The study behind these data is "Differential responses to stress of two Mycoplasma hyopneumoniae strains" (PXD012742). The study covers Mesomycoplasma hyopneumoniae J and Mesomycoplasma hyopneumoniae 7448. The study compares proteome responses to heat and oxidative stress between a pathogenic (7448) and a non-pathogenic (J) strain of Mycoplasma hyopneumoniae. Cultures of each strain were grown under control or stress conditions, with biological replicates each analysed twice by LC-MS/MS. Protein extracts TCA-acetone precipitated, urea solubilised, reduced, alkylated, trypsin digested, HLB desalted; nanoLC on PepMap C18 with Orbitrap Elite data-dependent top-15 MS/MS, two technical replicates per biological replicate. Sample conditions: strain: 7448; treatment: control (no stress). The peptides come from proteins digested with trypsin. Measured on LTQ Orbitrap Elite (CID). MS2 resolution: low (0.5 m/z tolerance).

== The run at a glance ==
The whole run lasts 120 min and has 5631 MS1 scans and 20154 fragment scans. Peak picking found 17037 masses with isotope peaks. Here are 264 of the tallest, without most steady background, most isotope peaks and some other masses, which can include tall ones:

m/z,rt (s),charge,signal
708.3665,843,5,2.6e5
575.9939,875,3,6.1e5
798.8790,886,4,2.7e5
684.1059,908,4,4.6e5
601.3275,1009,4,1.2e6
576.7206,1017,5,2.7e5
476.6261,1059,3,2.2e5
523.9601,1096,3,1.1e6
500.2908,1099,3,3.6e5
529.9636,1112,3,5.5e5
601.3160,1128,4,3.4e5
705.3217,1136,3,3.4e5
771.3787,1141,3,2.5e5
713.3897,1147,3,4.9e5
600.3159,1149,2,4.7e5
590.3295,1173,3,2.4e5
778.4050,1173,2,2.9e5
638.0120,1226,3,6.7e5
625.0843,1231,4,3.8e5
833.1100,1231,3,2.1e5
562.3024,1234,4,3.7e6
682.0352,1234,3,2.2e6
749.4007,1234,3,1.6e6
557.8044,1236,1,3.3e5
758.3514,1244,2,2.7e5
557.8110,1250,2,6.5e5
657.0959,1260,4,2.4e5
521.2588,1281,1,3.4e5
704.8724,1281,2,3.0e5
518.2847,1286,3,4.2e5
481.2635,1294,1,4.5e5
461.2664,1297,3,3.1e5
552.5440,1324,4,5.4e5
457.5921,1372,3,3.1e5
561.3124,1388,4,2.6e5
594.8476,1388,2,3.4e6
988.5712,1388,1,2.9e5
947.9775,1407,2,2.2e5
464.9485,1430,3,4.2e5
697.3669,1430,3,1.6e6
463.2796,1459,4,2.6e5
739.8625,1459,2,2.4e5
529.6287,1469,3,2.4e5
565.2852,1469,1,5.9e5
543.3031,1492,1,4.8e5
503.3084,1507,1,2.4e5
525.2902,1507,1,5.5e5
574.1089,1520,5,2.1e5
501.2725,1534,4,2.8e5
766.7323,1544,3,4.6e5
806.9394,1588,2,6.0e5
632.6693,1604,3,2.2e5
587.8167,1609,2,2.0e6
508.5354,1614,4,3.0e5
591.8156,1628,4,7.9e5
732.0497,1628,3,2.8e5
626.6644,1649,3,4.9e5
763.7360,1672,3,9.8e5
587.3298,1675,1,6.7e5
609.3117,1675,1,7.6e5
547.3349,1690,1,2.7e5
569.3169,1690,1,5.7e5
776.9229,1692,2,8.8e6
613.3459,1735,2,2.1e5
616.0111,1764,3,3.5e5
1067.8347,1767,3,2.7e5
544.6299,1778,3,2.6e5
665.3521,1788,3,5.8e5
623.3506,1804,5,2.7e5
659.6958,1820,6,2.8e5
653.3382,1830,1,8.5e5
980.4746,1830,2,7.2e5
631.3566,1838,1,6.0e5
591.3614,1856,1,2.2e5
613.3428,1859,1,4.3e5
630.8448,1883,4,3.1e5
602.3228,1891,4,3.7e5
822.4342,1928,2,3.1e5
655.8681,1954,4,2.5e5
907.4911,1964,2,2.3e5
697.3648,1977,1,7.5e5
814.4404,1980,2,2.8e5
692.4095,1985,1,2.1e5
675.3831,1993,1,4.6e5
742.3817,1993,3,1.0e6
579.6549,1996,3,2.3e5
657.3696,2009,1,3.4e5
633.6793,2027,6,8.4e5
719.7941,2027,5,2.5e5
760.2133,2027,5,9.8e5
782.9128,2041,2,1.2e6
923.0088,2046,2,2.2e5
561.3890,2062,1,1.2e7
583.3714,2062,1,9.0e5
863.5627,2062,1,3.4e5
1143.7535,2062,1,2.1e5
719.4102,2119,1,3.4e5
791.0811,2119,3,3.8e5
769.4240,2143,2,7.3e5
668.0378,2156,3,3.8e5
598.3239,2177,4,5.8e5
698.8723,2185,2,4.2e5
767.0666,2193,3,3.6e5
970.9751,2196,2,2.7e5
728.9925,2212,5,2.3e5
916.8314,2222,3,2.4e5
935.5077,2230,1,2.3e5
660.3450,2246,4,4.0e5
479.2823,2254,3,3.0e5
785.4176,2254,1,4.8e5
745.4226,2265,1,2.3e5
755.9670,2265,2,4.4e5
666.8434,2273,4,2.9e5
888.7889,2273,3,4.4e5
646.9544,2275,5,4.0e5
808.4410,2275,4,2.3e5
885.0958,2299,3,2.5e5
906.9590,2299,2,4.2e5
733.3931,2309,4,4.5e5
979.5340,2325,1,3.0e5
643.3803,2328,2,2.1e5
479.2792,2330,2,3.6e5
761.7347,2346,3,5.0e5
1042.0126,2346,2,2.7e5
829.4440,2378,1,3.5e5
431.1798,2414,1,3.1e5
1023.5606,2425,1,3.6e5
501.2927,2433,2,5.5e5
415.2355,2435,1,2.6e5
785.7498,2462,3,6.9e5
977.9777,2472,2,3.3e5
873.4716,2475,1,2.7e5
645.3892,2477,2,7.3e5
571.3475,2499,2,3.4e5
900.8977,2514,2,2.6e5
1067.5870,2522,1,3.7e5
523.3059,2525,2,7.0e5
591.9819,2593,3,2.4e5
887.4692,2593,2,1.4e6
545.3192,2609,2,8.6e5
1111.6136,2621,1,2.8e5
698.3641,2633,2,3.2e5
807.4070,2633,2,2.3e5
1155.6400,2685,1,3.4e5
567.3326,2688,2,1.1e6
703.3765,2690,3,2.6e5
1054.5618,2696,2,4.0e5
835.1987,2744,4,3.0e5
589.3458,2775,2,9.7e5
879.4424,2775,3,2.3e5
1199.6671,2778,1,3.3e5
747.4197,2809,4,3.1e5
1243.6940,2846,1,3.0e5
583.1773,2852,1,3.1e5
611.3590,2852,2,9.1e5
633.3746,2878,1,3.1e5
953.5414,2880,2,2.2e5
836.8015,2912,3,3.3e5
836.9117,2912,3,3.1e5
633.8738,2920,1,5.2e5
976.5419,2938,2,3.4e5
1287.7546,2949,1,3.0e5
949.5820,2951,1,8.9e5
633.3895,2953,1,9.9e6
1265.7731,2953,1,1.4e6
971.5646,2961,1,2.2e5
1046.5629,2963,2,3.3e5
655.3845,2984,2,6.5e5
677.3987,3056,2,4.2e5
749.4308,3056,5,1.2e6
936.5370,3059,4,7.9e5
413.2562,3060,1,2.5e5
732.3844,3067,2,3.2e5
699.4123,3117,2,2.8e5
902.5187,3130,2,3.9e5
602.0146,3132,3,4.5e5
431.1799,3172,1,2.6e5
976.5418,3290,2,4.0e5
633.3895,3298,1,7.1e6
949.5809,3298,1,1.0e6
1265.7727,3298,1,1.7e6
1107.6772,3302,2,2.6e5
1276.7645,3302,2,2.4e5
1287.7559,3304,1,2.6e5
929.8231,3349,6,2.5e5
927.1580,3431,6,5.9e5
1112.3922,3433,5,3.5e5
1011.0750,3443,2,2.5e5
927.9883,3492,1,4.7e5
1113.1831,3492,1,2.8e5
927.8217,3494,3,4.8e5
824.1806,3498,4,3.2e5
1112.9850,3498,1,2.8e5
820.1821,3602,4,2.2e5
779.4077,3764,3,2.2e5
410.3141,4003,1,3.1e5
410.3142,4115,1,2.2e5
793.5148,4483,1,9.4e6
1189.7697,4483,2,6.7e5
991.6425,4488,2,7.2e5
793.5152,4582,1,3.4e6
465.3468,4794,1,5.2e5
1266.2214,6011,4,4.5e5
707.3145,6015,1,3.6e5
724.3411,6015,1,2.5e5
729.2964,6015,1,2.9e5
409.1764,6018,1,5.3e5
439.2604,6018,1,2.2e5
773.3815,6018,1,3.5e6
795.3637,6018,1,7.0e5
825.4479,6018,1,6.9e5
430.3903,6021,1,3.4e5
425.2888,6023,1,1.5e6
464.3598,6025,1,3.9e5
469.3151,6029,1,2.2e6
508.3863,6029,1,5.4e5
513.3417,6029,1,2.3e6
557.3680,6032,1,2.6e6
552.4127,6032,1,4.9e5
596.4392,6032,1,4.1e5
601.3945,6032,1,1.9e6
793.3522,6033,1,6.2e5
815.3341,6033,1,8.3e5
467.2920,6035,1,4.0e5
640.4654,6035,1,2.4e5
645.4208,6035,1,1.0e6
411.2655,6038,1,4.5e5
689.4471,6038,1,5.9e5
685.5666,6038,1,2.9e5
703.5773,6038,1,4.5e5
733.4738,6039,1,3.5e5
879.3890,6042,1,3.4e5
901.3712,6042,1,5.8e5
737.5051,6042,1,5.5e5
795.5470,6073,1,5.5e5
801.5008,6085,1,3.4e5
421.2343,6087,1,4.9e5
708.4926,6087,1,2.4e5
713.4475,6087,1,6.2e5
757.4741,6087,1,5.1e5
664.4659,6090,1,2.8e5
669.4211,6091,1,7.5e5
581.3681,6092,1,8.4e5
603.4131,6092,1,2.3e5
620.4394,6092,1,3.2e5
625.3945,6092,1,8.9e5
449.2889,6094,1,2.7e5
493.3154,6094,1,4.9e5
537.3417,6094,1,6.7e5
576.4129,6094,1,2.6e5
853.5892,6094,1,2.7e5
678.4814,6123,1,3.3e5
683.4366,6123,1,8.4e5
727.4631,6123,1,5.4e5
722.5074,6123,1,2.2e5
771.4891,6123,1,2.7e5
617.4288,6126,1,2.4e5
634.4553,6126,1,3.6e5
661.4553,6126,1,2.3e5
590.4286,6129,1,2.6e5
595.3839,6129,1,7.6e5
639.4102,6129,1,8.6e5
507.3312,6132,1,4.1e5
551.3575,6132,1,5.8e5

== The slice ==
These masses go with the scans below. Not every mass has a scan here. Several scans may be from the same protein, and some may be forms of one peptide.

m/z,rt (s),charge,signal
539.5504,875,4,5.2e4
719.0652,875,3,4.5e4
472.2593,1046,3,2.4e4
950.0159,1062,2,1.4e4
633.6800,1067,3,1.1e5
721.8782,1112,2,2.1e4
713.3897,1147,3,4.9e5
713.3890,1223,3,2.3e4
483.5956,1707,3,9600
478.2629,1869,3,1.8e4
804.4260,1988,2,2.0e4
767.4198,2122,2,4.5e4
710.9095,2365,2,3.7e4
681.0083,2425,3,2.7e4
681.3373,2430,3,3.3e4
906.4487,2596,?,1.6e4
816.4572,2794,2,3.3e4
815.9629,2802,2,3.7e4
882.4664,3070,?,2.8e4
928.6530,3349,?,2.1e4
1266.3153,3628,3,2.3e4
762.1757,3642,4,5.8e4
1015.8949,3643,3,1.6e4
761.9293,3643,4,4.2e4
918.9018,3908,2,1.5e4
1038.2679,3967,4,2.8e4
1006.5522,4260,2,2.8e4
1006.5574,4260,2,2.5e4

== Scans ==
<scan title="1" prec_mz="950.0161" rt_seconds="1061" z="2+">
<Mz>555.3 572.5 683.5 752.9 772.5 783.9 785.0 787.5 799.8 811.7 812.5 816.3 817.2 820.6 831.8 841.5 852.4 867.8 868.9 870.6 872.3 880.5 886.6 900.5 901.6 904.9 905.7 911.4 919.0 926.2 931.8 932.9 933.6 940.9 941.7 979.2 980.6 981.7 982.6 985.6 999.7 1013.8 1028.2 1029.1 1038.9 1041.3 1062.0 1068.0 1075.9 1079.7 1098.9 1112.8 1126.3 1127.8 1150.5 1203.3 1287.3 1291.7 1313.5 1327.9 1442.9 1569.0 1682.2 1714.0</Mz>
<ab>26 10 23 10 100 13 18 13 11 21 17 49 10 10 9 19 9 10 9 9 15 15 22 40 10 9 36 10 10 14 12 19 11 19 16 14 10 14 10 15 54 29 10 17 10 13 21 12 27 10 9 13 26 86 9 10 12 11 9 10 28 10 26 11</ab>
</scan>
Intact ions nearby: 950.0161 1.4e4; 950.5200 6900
Peak labels: 772.5 -> y7; 900.5 -> y8 +K; 1013.8 -> y9 +L; 1112.8 -> y10 +V; 1327.9 -> y12 +SQ; 1442.9 -> y13 +D; 572.5 -> b5; 787.5 -> b7 +SQ; 886.6 -> b8 +V; 999.7 -> b9 +L; 1127.8 -> b10 +K; 1569.0 -> b14; 905.7 -> b16++ +IQ; 555.3 -> b5-NH3; 901.6 -> y8 isotope
Best match: NTLKDSQVLKPNTEIQA - confident

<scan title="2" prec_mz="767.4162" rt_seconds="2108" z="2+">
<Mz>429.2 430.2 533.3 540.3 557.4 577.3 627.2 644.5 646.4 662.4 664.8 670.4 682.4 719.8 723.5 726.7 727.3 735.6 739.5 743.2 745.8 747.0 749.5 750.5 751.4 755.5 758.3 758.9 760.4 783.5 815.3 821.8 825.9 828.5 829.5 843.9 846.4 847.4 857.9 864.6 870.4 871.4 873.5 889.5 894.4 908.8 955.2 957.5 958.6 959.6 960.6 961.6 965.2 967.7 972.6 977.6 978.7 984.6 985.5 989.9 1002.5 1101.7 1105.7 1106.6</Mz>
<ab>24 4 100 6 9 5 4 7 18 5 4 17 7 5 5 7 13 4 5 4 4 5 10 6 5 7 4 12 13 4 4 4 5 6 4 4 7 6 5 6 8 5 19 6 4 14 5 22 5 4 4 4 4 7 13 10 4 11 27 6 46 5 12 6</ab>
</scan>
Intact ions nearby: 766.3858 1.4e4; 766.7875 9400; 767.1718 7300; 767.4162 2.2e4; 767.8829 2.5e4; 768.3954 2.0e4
Peak labels: 429.2 -> y4; 557.4 -> y5 +Q; 670.4 -> y6 +I; 783.5 -> y7 +L; 957.5 -> y9 +SS; 577.3 -> b5; 751.4 -> b7 +SS; 864.6 -> b8 +L; 977.6 -> b9 +I; 1105.7 -> b10 +Q; 540.3 -> y5-NH3; 646.4 -> b6-H2O; 846.4 -> b8-H2O; 430.2 -> y4 isotope; 958.6 -> y9 isotope; 978.7 -> b9 isotope; 1106.6 -> b10 isotope
Best match: SYNLVSSLIQPGQK - confident

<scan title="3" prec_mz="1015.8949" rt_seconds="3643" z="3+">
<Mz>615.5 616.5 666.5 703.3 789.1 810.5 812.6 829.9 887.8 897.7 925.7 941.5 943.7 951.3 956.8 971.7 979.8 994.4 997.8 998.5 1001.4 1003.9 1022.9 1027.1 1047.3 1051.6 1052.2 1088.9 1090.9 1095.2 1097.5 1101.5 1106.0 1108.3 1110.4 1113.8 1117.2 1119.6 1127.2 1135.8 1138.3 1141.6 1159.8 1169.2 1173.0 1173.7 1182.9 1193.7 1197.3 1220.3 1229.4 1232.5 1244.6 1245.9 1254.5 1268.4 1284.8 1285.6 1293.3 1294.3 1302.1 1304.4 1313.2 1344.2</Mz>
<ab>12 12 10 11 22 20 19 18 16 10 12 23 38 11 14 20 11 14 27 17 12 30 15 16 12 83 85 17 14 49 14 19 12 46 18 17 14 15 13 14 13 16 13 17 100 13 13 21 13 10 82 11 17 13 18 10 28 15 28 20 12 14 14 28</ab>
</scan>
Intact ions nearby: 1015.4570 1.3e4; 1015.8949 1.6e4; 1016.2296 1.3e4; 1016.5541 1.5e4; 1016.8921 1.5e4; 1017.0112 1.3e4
Peak labels: 1173.7 -> y10; 1003.9 -> y17++; 1052.2 -> y18++ +P; 1108.3 -> y19++ +I; 1173.0 -> y20++ +E; 1229.4 -> y21++ +L; 1344.2 -> y23++ +TQ; 943.7 -> b9; 1101.5 -> b20++
Best match: TGSLTQLEIPLSFPKMEESLLDN[Deamidated]IIKK - likely; TGSLTQLEIPLSFPKMEESLLDNIIKK selected as M+1 - unlikely
Either deamidation, or the instrument picked a heavier isotope.

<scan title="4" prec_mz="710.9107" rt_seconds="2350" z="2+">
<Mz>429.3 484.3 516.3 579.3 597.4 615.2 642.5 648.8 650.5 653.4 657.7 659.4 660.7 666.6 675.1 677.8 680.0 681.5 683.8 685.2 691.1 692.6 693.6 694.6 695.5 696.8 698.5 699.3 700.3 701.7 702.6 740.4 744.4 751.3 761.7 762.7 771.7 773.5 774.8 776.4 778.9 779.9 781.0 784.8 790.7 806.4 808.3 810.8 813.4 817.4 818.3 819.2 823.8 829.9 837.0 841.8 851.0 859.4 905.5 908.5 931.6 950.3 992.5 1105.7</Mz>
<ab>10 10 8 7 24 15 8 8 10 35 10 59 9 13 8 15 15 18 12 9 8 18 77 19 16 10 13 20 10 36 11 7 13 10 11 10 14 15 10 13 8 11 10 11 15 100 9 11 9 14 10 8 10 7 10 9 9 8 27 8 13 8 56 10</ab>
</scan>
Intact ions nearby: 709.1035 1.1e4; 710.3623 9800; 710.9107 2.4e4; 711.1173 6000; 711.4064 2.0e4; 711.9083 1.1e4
Peak labels: 659.4 -> y6; 806.4 -> y7 +F; 905.5 -> y8 +V; 992.5 -> y9 +S; 1105.7 -> y10 +I; 429.3 -> b4; 516.3 -> b5 +S; 859.4 -> b8 +VFP; 597.4 -> b6-H2O; 744.4 -> b7-H2O; 701.7 -> prec-H2O++
Best match: TTLISVFPSINTK - confident

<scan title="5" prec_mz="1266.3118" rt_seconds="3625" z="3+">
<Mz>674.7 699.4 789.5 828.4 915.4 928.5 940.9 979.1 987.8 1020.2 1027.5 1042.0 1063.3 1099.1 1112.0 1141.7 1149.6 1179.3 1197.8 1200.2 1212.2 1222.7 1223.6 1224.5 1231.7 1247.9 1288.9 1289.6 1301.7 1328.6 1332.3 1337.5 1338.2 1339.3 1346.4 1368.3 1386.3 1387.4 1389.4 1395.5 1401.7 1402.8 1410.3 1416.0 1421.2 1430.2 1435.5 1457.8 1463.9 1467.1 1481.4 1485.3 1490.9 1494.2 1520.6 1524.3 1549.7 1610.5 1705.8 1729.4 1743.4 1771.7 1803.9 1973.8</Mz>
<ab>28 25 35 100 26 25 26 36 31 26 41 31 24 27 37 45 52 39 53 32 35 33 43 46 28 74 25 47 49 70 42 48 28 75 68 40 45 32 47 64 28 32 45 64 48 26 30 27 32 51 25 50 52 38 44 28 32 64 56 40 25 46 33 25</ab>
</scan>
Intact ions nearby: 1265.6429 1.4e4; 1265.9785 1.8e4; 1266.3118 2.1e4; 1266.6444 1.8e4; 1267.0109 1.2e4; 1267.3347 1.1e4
Peak labels: 699.4 -> y6; 828.4 -> y7 +E; 1402.8 -> y12; 1705.8 -> y15 +SDT; 1020.2 -> y18++ +FSV; 1346.4 -> y24++; 940.9 -> y25+++ +Q[Deamidated]; 1467.1 -> y26++ +I; 1524.3 -> y27++ +L; 1328.6 -> b24++; 1386.3 -> b25++ +D; 1435.5 -> b26++ +V; 1485.3 -> b27++ +V; 1549.7 -> b28++ +E; 1401.7 -> y25-H2O++; 1231.7 -> y33-H2O+++ or y33-NH3+++; 1288.9 -> y23-H2O++ or y11
Best match: SYNLVSSLIQ[Deamidated]PGQKLEFSVSDTNFDVVEFNSFGK - unlikely; SYNLVSSLIQPGQ[Deamidated]KLEFSVSDTNFDVVEFNSFGK - unlikely; SYN[Deamidated]LVSSLIQPGQKLEFSVSDTNFDVVEFNSFGK - unlikely; SYNLVSSLIQPGQKLEFSVSDTNFDVVEFNSFGK selected as M+1 - unlikely

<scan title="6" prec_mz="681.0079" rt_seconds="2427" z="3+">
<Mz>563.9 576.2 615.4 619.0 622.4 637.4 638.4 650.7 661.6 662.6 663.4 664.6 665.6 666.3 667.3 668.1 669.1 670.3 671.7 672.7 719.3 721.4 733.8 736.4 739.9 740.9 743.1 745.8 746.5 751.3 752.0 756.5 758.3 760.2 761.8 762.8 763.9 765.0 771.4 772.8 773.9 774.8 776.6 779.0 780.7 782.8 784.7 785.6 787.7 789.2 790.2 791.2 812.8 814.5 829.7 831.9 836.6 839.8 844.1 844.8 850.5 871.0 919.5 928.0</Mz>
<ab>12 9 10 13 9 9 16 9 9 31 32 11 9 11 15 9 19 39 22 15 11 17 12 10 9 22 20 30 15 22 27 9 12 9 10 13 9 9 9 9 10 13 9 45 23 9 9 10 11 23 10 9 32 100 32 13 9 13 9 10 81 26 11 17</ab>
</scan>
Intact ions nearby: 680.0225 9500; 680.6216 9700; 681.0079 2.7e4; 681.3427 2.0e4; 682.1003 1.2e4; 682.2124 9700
Peak labels: 721.4 -> y11++; 779.0 -> y12++ +D; 814.5 -> y13++ +A; 871.0 -> y14++ +L
Best match: DANLADNLEIYSDYRLR - probable

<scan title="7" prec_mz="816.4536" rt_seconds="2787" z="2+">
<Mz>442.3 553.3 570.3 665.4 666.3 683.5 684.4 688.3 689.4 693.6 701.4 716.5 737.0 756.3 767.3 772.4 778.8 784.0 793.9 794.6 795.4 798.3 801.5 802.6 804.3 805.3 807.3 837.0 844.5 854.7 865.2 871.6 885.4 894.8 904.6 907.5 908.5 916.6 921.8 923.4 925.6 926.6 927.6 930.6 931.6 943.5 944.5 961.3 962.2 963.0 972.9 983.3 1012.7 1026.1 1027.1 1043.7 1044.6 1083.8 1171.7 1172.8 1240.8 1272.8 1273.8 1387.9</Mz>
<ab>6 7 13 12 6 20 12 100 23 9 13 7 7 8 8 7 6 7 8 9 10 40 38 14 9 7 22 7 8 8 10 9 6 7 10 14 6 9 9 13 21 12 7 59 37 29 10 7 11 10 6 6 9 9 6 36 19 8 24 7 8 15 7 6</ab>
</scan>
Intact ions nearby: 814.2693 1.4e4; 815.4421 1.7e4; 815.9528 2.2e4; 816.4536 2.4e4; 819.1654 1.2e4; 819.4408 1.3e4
Peak labels: 688.3 -> y6; 801.5 -> y7 +I; 930.6 -> y8 +E; 1043.7 -> y9 +L; 1171.7 -> y10 +Q; 1272.8 -> y11 +T; 693.6 -> y12++ +L; 737.0 -> y13++ +S; 701.4 -> b7; 943.5 -> b9 +EI; 1240.8 -> b12 +PLS; 1387.9 -> b13 +F; 442.3 -> b5-H2O; 570.3 -> b6-H2O; 683.5 -> b7-H2O; 925.6 -> b9-H2O; 807.3 -> prec-H2O++; 689.4 -> y6 isotope; 802.6 -> y7 isotope; 931.6 -> y8 isotope; 944.5 -> b9 isotope; 1044.6 -> y9 isotope; 1172.8 -> y10 isotope; 1273.8 -> y11 isotope
Best match: TGSLTQLEIPLSFPK selected as M+1 - probable

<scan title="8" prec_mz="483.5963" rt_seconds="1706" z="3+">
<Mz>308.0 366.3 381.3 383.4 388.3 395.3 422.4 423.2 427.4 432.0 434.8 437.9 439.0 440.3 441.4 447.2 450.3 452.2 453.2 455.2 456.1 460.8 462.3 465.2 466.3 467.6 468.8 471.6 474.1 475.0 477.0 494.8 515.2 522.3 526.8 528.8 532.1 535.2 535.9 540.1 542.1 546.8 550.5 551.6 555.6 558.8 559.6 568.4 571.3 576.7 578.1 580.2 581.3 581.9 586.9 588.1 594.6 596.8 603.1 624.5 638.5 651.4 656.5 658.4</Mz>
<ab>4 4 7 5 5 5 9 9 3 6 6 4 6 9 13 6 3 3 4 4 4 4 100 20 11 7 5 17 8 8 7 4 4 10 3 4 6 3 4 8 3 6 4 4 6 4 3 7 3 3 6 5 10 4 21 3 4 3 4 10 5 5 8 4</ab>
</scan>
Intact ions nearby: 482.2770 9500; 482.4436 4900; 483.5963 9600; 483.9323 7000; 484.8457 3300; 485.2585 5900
Peak labels: 388.3 -> y3 +IKK; 422.4 -> y7++; 586.9 -> y10++ +ESL; 522.3 -> y9++ or b9-H2O++
Best match: M[Oxidation]EESLLDNIIKK - probable

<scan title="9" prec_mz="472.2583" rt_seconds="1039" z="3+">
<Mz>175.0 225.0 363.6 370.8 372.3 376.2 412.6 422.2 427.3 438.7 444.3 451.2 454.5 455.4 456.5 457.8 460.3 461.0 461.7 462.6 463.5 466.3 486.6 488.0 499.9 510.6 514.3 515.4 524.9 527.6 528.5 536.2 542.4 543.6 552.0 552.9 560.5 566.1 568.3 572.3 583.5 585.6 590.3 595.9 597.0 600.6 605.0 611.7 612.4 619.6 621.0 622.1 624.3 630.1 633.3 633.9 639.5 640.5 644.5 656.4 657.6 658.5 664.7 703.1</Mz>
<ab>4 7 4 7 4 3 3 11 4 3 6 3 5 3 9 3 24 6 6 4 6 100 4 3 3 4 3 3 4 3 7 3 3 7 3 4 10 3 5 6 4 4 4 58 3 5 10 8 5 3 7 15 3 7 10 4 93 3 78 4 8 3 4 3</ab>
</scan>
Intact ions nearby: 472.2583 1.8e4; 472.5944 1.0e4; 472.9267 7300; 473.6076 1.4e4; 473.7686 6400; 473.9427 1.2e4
Peak labels: 444.3 -> y3 +LRR; 422.2 -> y8++; 560.5 -> y10++ +FE; 595.9 -> y11++ +A; 639.5 -> y12++ +S; 225.0 -> b2 +HS; 572.3 -> b5 +AFE; 466.3 -> prec-H2O+++
Best match: HSAFETAAGVLRR - confident

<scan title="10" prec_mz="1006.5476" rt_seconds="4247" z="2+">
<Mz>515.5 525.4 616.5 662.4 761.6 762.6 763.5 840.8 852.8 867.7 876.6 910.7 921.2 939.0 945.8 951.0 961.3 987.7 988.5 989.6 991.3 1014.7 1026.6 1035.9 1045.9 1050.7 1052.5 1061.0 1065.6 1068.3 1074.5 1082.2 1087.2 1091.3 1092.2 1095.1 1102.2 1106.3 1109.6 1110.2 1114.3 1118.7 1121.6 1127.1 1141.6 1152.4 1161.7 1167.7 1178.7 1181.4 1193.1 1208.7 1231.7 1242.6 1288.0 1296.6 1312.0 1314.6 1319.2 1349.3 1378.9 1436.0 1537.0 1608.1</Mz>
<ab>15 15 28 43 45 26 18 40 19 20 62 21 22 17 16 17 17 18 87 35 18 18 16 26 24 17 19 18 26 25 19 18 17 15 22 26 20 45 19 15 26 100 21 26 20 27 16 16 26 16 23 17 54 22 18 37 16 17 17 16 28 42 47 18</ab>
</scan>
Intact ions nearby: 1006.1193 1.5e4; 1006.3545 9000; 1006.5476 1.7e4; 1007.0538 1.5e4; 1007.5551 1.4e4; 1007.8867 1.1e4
Peak labels: 515.5 -> y4; 662.4 -> y5 +F; 761.6 -> y6 +V; 876.6 -> y7 +D; 1118.7 -> y9 +IE; 1231.7 -> y10 +L; 1378.9 -> y11 +F; 1436.0 -> y12 +G; 1537.0 -> y13 +T; 1608.1 -> y14 +A; 616.5 -> b7-H2O or y10++; 762.6 -> y6 isotope
Best match: SFGLATGFLIEDVFLLNR - confident

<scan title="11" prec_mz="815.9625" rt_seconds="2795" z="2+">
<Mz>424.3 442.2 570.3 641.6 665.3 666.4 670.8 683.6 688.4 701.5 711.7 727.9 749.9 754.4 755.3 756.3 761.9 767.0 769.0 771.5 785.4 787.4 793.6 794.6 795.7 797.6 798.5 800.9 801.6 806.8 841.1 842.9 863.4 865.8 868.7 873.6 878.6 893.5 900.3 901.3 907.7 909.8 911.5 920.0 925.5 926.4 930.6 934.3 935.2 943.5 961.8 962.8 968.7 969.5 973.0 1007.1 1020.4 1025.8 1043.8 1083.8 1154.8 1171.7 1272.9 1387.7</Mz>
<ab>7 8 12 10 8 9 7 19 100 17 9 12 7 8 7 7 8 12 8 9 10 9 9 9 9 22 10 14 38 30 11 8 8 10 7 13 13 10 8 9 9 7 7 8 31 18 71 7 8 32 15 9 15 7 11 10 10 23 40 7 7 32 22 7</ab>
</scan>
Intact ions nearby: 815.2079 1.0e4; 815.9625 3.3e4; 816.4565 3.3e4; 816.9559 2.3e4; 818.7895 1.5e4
Peak labels: 688.4 -> y6; 801.6 -> y7 +I; 930.6 -> y8 +E; 1043.8 -> y9 +L; 1171.7 -> y10 +Q; 1272.9 -> y11 +T; 701.5 -> b7; 943.5 -> b9 +EI; 1387.7 -> b13; 1154.8 -> y10-NH3; 442.2 -> b5-H2O; 570.3 -> b6-H2O; 683.6 -> b7-H2O; 925.5 -> b9-H2O; 806.8 -> prec-H2O++; 926.4 -> b9-H2O isotope
Best match: TGSLTQLEIPLSFPK - confident

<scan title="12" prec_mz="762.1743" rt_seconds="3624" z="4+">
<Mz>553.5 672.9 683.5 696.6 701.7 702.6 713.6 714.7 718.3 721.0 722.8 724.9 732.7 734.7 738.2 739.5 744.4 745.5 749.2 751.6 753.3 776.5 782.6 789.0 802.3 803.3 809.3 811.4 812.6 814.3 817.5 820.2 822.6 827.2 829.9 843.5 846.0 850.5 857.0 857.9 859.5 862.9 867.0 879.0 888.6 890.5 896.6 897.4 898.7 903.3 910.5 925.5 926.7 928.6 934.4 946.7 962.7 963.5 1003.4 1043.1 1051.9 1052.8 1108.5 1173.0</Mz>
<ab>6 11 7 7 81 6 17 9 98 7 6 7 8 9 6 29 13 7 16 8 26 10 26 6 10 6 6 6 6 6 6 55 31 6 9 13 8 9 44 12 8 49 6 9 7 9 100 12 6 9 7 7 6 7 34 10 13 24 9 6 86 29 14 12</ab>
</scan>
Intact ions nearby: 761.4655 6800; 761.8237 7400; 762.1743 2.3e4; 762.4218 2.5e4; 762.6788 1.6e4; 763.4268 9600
Peak labels: 829.9 -> y14++; 903.3 -> y15++ +F; 946.7 -> y16++ +S; 1003.4 -> y17++ +L; 1051.9 -> y18++ +P; 1108.5 -> y19++ +I; 739.5 -> y19+++; 820.2 -> y21+++ +LE; 862.9 -> y22+++ +Q; 896.6 -> y23+++ +T; 701.7 -> b7; 713.6 -> y6-NH3; 812.6 -> b8-H2O; 1173.0 -> y10 or y20++; 702.6 -> b7 isotope; 714.7 -> y6-NH3 isotope
Best match: TGSLTQLEIPLSFPKMEESLLDNIIKK selected as M+1 - possible; TGSLTQLEIPLSFPKMEESLLDN[Deamidated]IIKK - unlikely
Either deamidation, or the instrument picked a heavier isotope.

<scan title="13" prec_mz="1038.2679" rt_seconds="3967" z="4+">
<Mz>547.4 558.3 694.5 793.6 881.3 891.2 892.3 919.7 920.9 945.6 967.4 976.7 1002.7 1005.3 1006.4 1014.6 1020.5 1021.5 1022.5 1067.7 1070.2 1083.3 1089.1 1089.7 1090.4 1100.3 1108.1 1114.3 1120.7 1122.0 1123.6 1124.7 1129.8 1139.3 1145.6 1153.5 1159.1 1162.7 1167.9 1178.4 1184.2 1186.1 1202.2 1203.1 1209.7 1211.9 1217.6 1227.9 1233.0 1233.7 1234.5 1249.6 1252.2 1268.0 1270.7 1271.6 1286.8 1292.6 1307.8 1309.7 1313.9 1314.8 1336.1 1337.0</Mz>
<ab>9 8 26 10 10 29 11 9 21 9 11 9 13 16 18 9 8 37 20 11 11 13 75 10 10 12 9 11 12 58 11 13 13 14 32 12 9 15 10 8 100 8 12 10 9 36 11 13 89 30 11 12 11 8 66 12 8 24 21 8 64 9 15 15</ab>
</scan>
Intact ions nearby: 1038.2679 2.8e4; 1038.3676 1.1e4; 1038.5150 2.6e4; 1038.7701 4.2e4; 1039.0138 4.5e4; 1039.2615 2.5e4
Peak labels: none
Best match: no confident match

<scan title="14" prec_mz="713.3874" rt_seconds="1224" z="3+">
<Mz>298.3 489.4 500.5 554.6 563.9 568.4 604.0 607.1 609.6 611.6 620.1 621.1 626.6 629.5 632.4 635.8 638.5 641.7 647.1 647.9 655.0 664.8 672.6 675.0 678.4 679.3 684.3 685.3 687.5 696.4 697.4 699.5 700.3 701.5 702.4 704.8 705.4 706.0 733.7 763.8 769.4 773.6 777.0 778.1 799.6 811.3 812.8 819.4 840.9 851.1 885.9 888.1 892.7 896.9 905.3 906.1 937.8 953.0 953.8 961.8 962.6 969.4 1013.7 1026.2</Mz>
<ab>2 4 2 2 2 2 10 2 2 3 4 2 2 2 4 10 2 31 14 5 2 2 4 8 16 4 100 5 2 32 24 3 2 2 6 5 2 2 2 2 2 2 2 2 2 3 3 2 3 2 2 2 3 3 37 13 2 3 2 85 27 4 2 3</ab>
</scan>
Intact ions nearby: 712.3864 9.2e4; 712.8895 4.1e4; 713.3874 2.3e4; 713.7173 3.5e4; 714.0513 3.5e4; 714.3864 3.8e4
Peak labels: 696.4 -> b6; 811.3 -> b7 +D; 684.3 -> b12++; 678.4 -> b6-H2O
Best match: [Gln->pyro-Glu]-QKNTLKDSQVLKPNTEIQA - confident

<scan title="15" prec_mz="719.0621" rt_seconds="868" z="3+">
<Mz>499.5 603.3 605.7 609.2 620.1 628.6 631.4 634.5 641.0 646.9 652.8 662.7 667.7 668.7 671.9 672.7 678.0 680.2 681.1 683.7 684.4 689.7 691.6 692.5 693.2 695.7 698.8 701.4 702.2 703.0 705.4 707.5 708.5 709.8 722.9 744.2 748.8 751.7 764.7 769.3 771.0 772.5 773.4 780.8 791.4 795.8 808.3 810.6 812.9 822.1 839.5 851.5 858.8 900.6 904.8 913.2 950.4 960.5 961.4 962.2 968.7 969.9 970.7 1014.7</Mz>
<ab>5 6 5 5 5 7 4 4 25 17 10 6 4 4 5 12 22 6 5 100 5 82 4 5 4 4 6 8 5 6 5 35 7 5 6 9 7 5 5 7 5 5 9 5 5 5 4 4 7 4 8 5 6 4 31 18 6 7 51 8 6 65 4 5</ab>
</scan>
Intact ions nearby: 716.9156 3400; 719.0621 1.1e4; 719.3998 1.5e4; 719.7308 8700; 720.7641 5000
Peak labels: 772.5 -> y7; 900.6 -> y8 +K; 913.2 -> b16++; 969.9 -> b17++ +I; 646.9 -> b17+++; 689.7 -> b18+++ +Q; 839.5 -> b15-H2O++
Best match: QKNTLKDSQVLKPNTEIQA - probable

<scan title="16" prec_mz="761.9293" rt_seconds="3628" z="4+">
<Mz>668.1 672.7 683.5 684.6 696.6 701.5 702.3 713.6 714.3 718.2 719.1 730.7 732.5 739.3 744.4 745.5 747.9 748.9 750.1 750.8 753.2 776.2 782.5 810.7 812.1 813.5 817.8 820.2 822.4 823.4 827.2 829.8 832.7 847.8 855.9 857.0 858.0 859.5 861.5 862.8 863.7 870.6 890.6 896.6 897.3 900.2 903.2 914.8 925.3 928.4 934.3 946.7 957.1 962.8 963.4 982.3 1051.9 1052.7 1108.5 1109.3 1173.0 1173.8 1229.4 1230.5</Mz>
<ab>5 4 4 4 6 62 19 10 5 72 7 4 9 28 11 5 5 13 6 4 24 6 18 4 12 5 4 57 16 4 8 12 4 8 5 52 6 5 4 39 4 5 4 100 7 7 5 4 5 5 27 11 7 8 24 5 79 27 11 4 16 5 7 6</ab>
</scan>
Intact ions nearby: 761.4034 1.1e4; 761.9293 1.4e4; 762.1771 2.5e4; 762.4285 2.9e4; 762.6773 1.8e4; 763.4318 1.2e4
Peak labels: 829.8 -> y14++; 946.7 -> y16++ +SF; 1051.9 -> y18++ +PL; 1108.5 -> y19++ +I; 739.3 -> y19+++; 782.5 -> y20+++ +E; 820.2 -> y21+++ +L; 862.8 -> y22+++ +Q; 896.6 -> y23+++ +T; 701.5 -> y18+++ or b7; 1173.0 -> y20++ or y10
Best match: TGSLTQLEIPLSFPKMEESLLDNIIKK - confident

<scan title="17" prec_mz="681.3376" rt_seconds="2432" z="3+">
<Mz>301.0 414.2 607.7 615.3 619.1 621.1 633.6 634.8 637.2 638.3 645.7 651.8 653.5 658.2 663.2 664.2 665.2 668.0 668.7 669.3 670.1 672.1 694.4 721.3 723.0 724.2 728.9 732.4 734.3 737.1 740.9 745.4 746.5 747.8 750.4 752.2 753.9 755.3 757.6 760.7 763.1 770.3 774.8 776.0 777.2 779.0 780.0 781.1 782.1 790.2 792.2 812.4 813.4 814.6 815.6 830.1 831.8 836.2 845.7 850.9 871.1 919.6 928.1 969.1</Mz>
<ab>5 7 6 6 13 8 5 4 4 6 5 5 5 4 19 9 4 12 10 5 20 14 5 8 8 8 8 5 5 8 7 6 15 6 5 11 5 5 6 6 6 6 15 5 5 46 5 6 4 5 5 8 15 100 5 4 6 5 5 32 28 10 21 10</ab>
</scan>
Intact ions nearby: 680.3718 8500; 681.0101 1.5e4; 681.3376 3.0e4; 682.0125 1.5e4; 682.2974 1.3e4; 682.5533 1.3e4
Peak labels: 779.0 -> y12++; 814.6 -> y13++ +A; 871.1 -> y14++ +L; 928.1 -> y15++ +N; 619.1 -> y15+++
Best match: DANLADNLEIYSDYRLR selected as M+1 - probable

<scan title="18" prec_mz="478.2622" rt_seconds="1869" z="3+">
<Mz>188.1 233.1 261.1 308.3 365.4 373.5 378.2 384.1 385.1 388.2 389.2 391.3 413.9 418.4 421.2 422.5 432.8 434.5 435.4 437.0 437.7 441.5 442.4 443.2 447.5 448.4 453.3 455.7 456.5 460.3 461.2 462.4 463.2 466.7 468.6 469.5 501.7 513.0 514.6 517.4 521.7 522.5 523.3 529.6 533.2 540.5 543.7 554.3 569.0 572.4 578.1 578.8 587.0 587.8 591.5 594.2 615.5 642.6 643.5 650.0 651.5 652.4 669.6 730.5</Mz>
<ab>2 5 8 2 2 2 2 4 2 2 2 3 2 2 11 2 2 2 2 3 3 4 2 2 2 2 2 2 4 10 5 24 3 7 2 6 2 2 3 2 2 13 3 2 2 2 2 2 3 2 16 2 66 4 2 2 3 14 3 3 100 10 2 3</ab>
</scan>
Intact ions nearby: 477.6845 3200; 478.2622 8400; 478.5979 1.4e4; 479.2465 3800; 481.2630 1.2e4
Peak labels: 615.5 -> y5; 730.5 -> y6 +D; 422.5 -> y7++ +L; 522.5 -> y9++ +SL; 587.0 -> y10++ +E; 651.5 -> y11++ +E; 261.1 -> b2 +ME; 578.1 -> y10-H2O++; 642.6 -> y11-H2O++; 233.1 -> a2
Best match: MEESLLDNIIKK - confident

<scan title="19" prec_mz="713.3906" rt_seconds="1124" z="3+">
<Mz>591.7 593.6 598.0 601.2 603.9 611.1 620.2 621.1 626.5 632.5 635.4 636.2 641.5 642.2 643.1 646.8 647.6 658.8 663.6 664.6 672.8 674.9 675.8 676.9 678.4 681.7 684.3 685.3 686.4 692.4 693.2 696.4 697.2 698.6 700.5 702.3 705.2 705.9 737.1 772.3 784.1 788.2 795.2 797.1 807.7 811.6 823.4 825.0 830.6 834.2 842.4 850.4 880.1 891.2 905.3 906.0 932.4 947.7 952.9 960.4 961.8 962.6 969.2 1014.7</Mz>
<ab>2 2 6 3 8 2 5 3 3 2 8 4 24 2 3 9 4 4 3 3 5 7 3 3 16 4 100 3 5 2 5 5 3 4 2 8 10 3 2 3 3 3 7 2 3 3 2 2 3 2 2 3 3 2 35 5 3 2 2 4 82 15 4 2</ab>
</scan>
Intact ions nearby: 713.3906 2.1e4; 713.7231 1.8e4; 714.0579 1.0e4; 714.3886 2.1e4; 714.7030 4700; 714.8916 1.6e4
Peak labels: 772.3 -> y7; 696.4 -> b6; 684.3 -> b12++; 678.4 -> b6-H2O; 697.2 -> b6 isotope
Best match: [Gln->pyro-Glu]-QKNTLKDSQVLKPNTEIQA - probable

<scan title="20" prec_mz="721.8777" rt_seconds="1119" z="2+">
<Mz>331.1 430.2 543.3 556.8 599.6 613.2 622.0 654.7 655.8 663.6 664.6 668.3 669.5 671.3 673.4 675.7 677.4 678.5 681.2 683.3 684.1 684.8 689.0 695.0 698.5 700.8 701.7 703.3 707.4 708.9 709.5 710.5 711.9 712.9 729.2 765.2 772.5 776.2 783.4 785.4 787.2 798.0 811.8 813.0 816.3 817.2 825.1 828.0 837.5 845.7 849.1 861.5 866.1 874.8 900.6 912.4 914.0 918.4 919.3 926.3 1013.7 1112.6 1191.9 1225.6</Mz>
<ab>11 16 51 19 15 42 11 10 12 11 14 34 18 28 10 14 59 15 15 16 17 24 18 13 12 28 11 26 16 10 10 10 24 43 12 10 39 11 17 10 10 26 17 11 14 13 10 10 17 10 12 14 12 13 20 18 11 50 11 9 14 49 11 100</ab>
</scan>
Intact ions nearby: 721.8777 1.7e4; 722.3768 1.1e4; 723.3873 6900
Compared with scan 1, this peptide measures about 456.28 Da lighter. The peaks in common include that scan's y7, y8, y9 and y10. Moved by the same mass, divided by the ion's charge: that scan's b8 to 430.2 (b4 here), b9 to 543.3 (b5 here), b10 to 671.3 (b6 here), b16++ to 677.4 (b12++ here).
Peak labels: 772.5 -> y7; 900.6 -> y8 +K; 1013.7 -> y9 +L; 1112.6 -> y10 +V; 664.6 -> y12++ +SQ; 430.2 -> b4; 543.3 -> b5 +L; 671.3 -> b6 +K; 1225.6 -> b11; 613.2 -> b11++; 677.4 -> b12++ +Q; 331.1 -> b3 or y3; 556.8 -> y10++ or b10++; 712.9 -> prec-H2O++
Best match: DSQVLKPNTEIQA - confident

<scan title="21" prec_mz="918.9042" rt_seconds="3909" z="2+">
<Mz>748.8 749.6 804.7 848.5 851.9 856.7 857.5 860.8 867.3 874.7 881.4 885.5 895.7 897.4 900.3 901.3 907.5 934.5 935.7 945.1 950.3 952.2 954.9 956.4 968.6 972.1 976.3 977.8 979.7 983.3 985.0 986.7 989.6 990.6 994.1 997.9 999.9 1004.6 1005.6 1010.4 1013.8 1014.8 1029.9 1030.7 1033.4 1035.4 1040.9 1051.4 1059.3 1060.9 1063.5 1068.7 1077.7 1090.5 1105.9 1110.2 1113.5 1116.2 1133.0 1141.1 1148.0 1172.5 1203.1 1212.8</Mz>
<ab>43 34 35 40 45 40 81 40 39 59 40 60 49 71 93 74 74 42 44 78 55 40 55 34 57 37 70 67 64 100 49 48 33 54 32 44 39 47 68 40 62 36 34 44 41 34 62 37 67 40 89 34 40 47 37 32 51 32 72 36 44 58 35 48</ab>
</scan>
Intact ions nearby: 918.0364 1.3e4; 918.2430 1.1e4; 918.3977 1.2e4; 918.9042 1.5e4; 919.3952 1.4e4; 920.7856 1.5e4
Peak labels: none
Best match: none found

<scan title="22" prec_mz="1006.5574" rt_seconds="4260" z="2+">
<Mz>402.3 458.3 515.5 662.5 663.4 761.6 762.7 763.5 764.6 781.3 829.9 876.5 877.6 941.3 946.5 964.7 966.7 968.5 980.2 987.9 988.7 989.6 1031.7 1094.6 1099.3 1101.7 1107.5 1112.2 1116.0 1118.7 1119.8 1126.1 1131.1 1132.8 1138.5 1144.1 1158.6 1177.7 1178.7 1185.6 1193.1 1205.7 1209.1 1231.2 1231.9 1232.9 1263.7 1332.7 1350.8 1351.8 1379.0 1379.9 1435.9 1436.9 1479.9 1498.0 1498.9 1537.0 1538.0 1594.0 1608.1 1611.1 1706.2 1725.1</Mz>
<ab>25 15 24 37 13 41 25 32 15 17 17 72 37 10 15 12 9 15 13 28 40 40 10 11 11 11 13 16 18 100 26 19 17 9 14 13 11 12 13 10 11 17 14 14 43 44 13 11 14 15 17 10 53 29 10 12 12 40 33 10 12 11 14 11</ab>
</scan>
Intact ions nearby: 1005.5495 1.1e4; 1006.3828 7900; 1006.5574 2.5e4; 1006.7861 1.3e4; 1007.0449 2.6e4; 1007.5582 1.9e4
Same precursor as scan 10 and at about the same time. The peaks in common include that scan's y6, y7, y9, y10, y11, y12, y13 and y14.
Peak labels: 402.3 -> y3 +LNR; 515.5 -> y4 +L; 662.5 -> y5 +F; 761.6 -> y6 +V; 876.5 -> y7 +D; 1118.7 -> y9 +IE; 1231.9 -> y10 +L; 1379.0 -> y11 +F; 1435.9 -> y12 +G; 1537.0 -> y13 +T; 1608.1 -> y14 +A; 781.3 -> b8; 1350.8 -> b13; 1498.0 -> b14 +F; 1611.1 -> b15 +L; 1101.7 -> y9-NH3; 458.3 -> b5-H2O; 763.5 -> b8-H2O; 989.6 -> b10-H2O; 1332.7 -> b13-H2O; 1479.9 -> b14-H2O; 663.4 -> y5 isotope; 762.7 -> y6 isotope; 764.6 -> b8-H2O isotope; 877.6 -> y7 isotope; 1119.8 -> y9 isotope; 1351.8 -> b13 isotope; 1379.9 -> y11 isotope; 1436.9 -> y12 isotope; 1498.9 -> b14 isotope; 1538.0 -> y13 isotope
Best match: SFGLATGFLIEDVFLLNR - confident

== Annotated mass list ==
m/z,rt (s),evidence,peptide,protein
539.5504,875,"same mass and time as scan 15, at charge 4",QKNTLKDSQVLKPNTEIQA,rpsB
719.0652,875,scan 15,QKNTLKDSQVLKPNTEIQA,rpsB
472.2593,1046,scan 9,HSAFETAAGVLRR,ATP F0F1 synthase subunit alpha (A0ABD4SWP4)
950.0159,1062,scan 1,NTLKDSQVLKPNTEIQA,rpsB
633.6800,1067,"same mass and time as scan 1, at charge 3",NTLKDSQVLKPNTEIQA,rpsB
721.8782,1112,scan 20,DSQVLKPNTEIQA,rpsB
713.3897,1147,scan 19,[Gln->pyro-Glu]-QKNTLKDSQVLKPNTEIQA,rpsB
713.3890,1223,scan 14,[Gln->pyro-Glu]-QKNTLKDSQVLKPNTEIQA,rpsB
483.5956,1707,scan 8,M[Oxidation]EESLLDNIIKK,ATP F0F1 synthase subunit alpha (A0ABD4SWP4)
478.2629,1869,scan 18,MEESLLDNIIKK,ATP F0F1 synthase subunit alpha (A0ABD4SWP4)
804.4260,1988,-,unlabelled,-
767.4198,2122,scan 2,SYNLVSSLIQPGQK,tpx
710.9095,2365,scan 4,TTLISVFPSINTK,tpx
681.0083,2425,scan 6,DANLADNLEIYSDYRLR,tpx
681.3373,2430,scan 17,DANLADNLEIYSDYRLR selected as M+1,tpx
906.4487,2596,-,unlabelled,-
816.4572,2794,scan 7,TGSLTQLEIPLSFPK selected as M+1,ATP F0F1 synthase subunit alpha (A0ABD4SWP4)
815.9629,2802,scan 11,TGSLTQLEIPLSFPK,ATP F0F1 synthase subunit alpha (A0ABD4SWP4)
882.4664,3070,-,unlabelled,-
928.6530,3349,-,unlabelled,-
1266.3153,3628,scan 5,SYNLVSSLIQ[Deamidated]PGQKLEFSVSDTNFDVVEFNSFGK (only a guess),"tpx, if the peptide is right"
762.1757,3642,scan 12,TGSLTQLEIPLSFPKMEESLLDNIIKK selected as M+1 (uncertain),ATP F0F1 synthase subunit alpha (A0ABD4SWP4)
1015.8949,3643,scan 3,TGSLTQLEIPLSFPKMEESLLDN[Deamidated]IIKK (uncertain),ATP F0F1 synthase subunit alpha (A0ABD4SWP4)
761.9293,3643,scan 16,TGSLTQLEIPLSFPKMEESLLDNIIKK,ATP F0F1 synthase subunit alpha (A0ABD4SWP4)
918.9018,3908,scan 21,unlabelled,-
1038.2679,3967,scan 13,unlabelled,-
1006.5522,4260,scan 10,SFGLATGFLIEDVFLLNR,tpx
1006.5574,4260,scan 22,SFGLATGFLIEDVFLLNR,tpx

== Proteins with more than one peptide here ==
- Scans 1, 14, 15, 19 and 20: 3 peptides of Small ribosomal subunit protein uS2 (rpsB, Q4A8V7). These scans cover residues 300-318 of its 318 residues.
- Scans 2, 4, 6, 10, 17 and 22: 4 peptides of Thiol peroxidase (tpx, Q4A8R6). These scans cover residues 9-22, 43-55 and 92-126 of its 163 residues. Scan 5 may belong here too.
- Scans 3, 7, 8, 9, 11, 12, 16 and 18: 4 peptides of ATP F0F1 synthase subunit alpha (FEF30_02985, A0ABD4SWP4). These scans cover residues 106-118 and 479-505 of its 512 residues.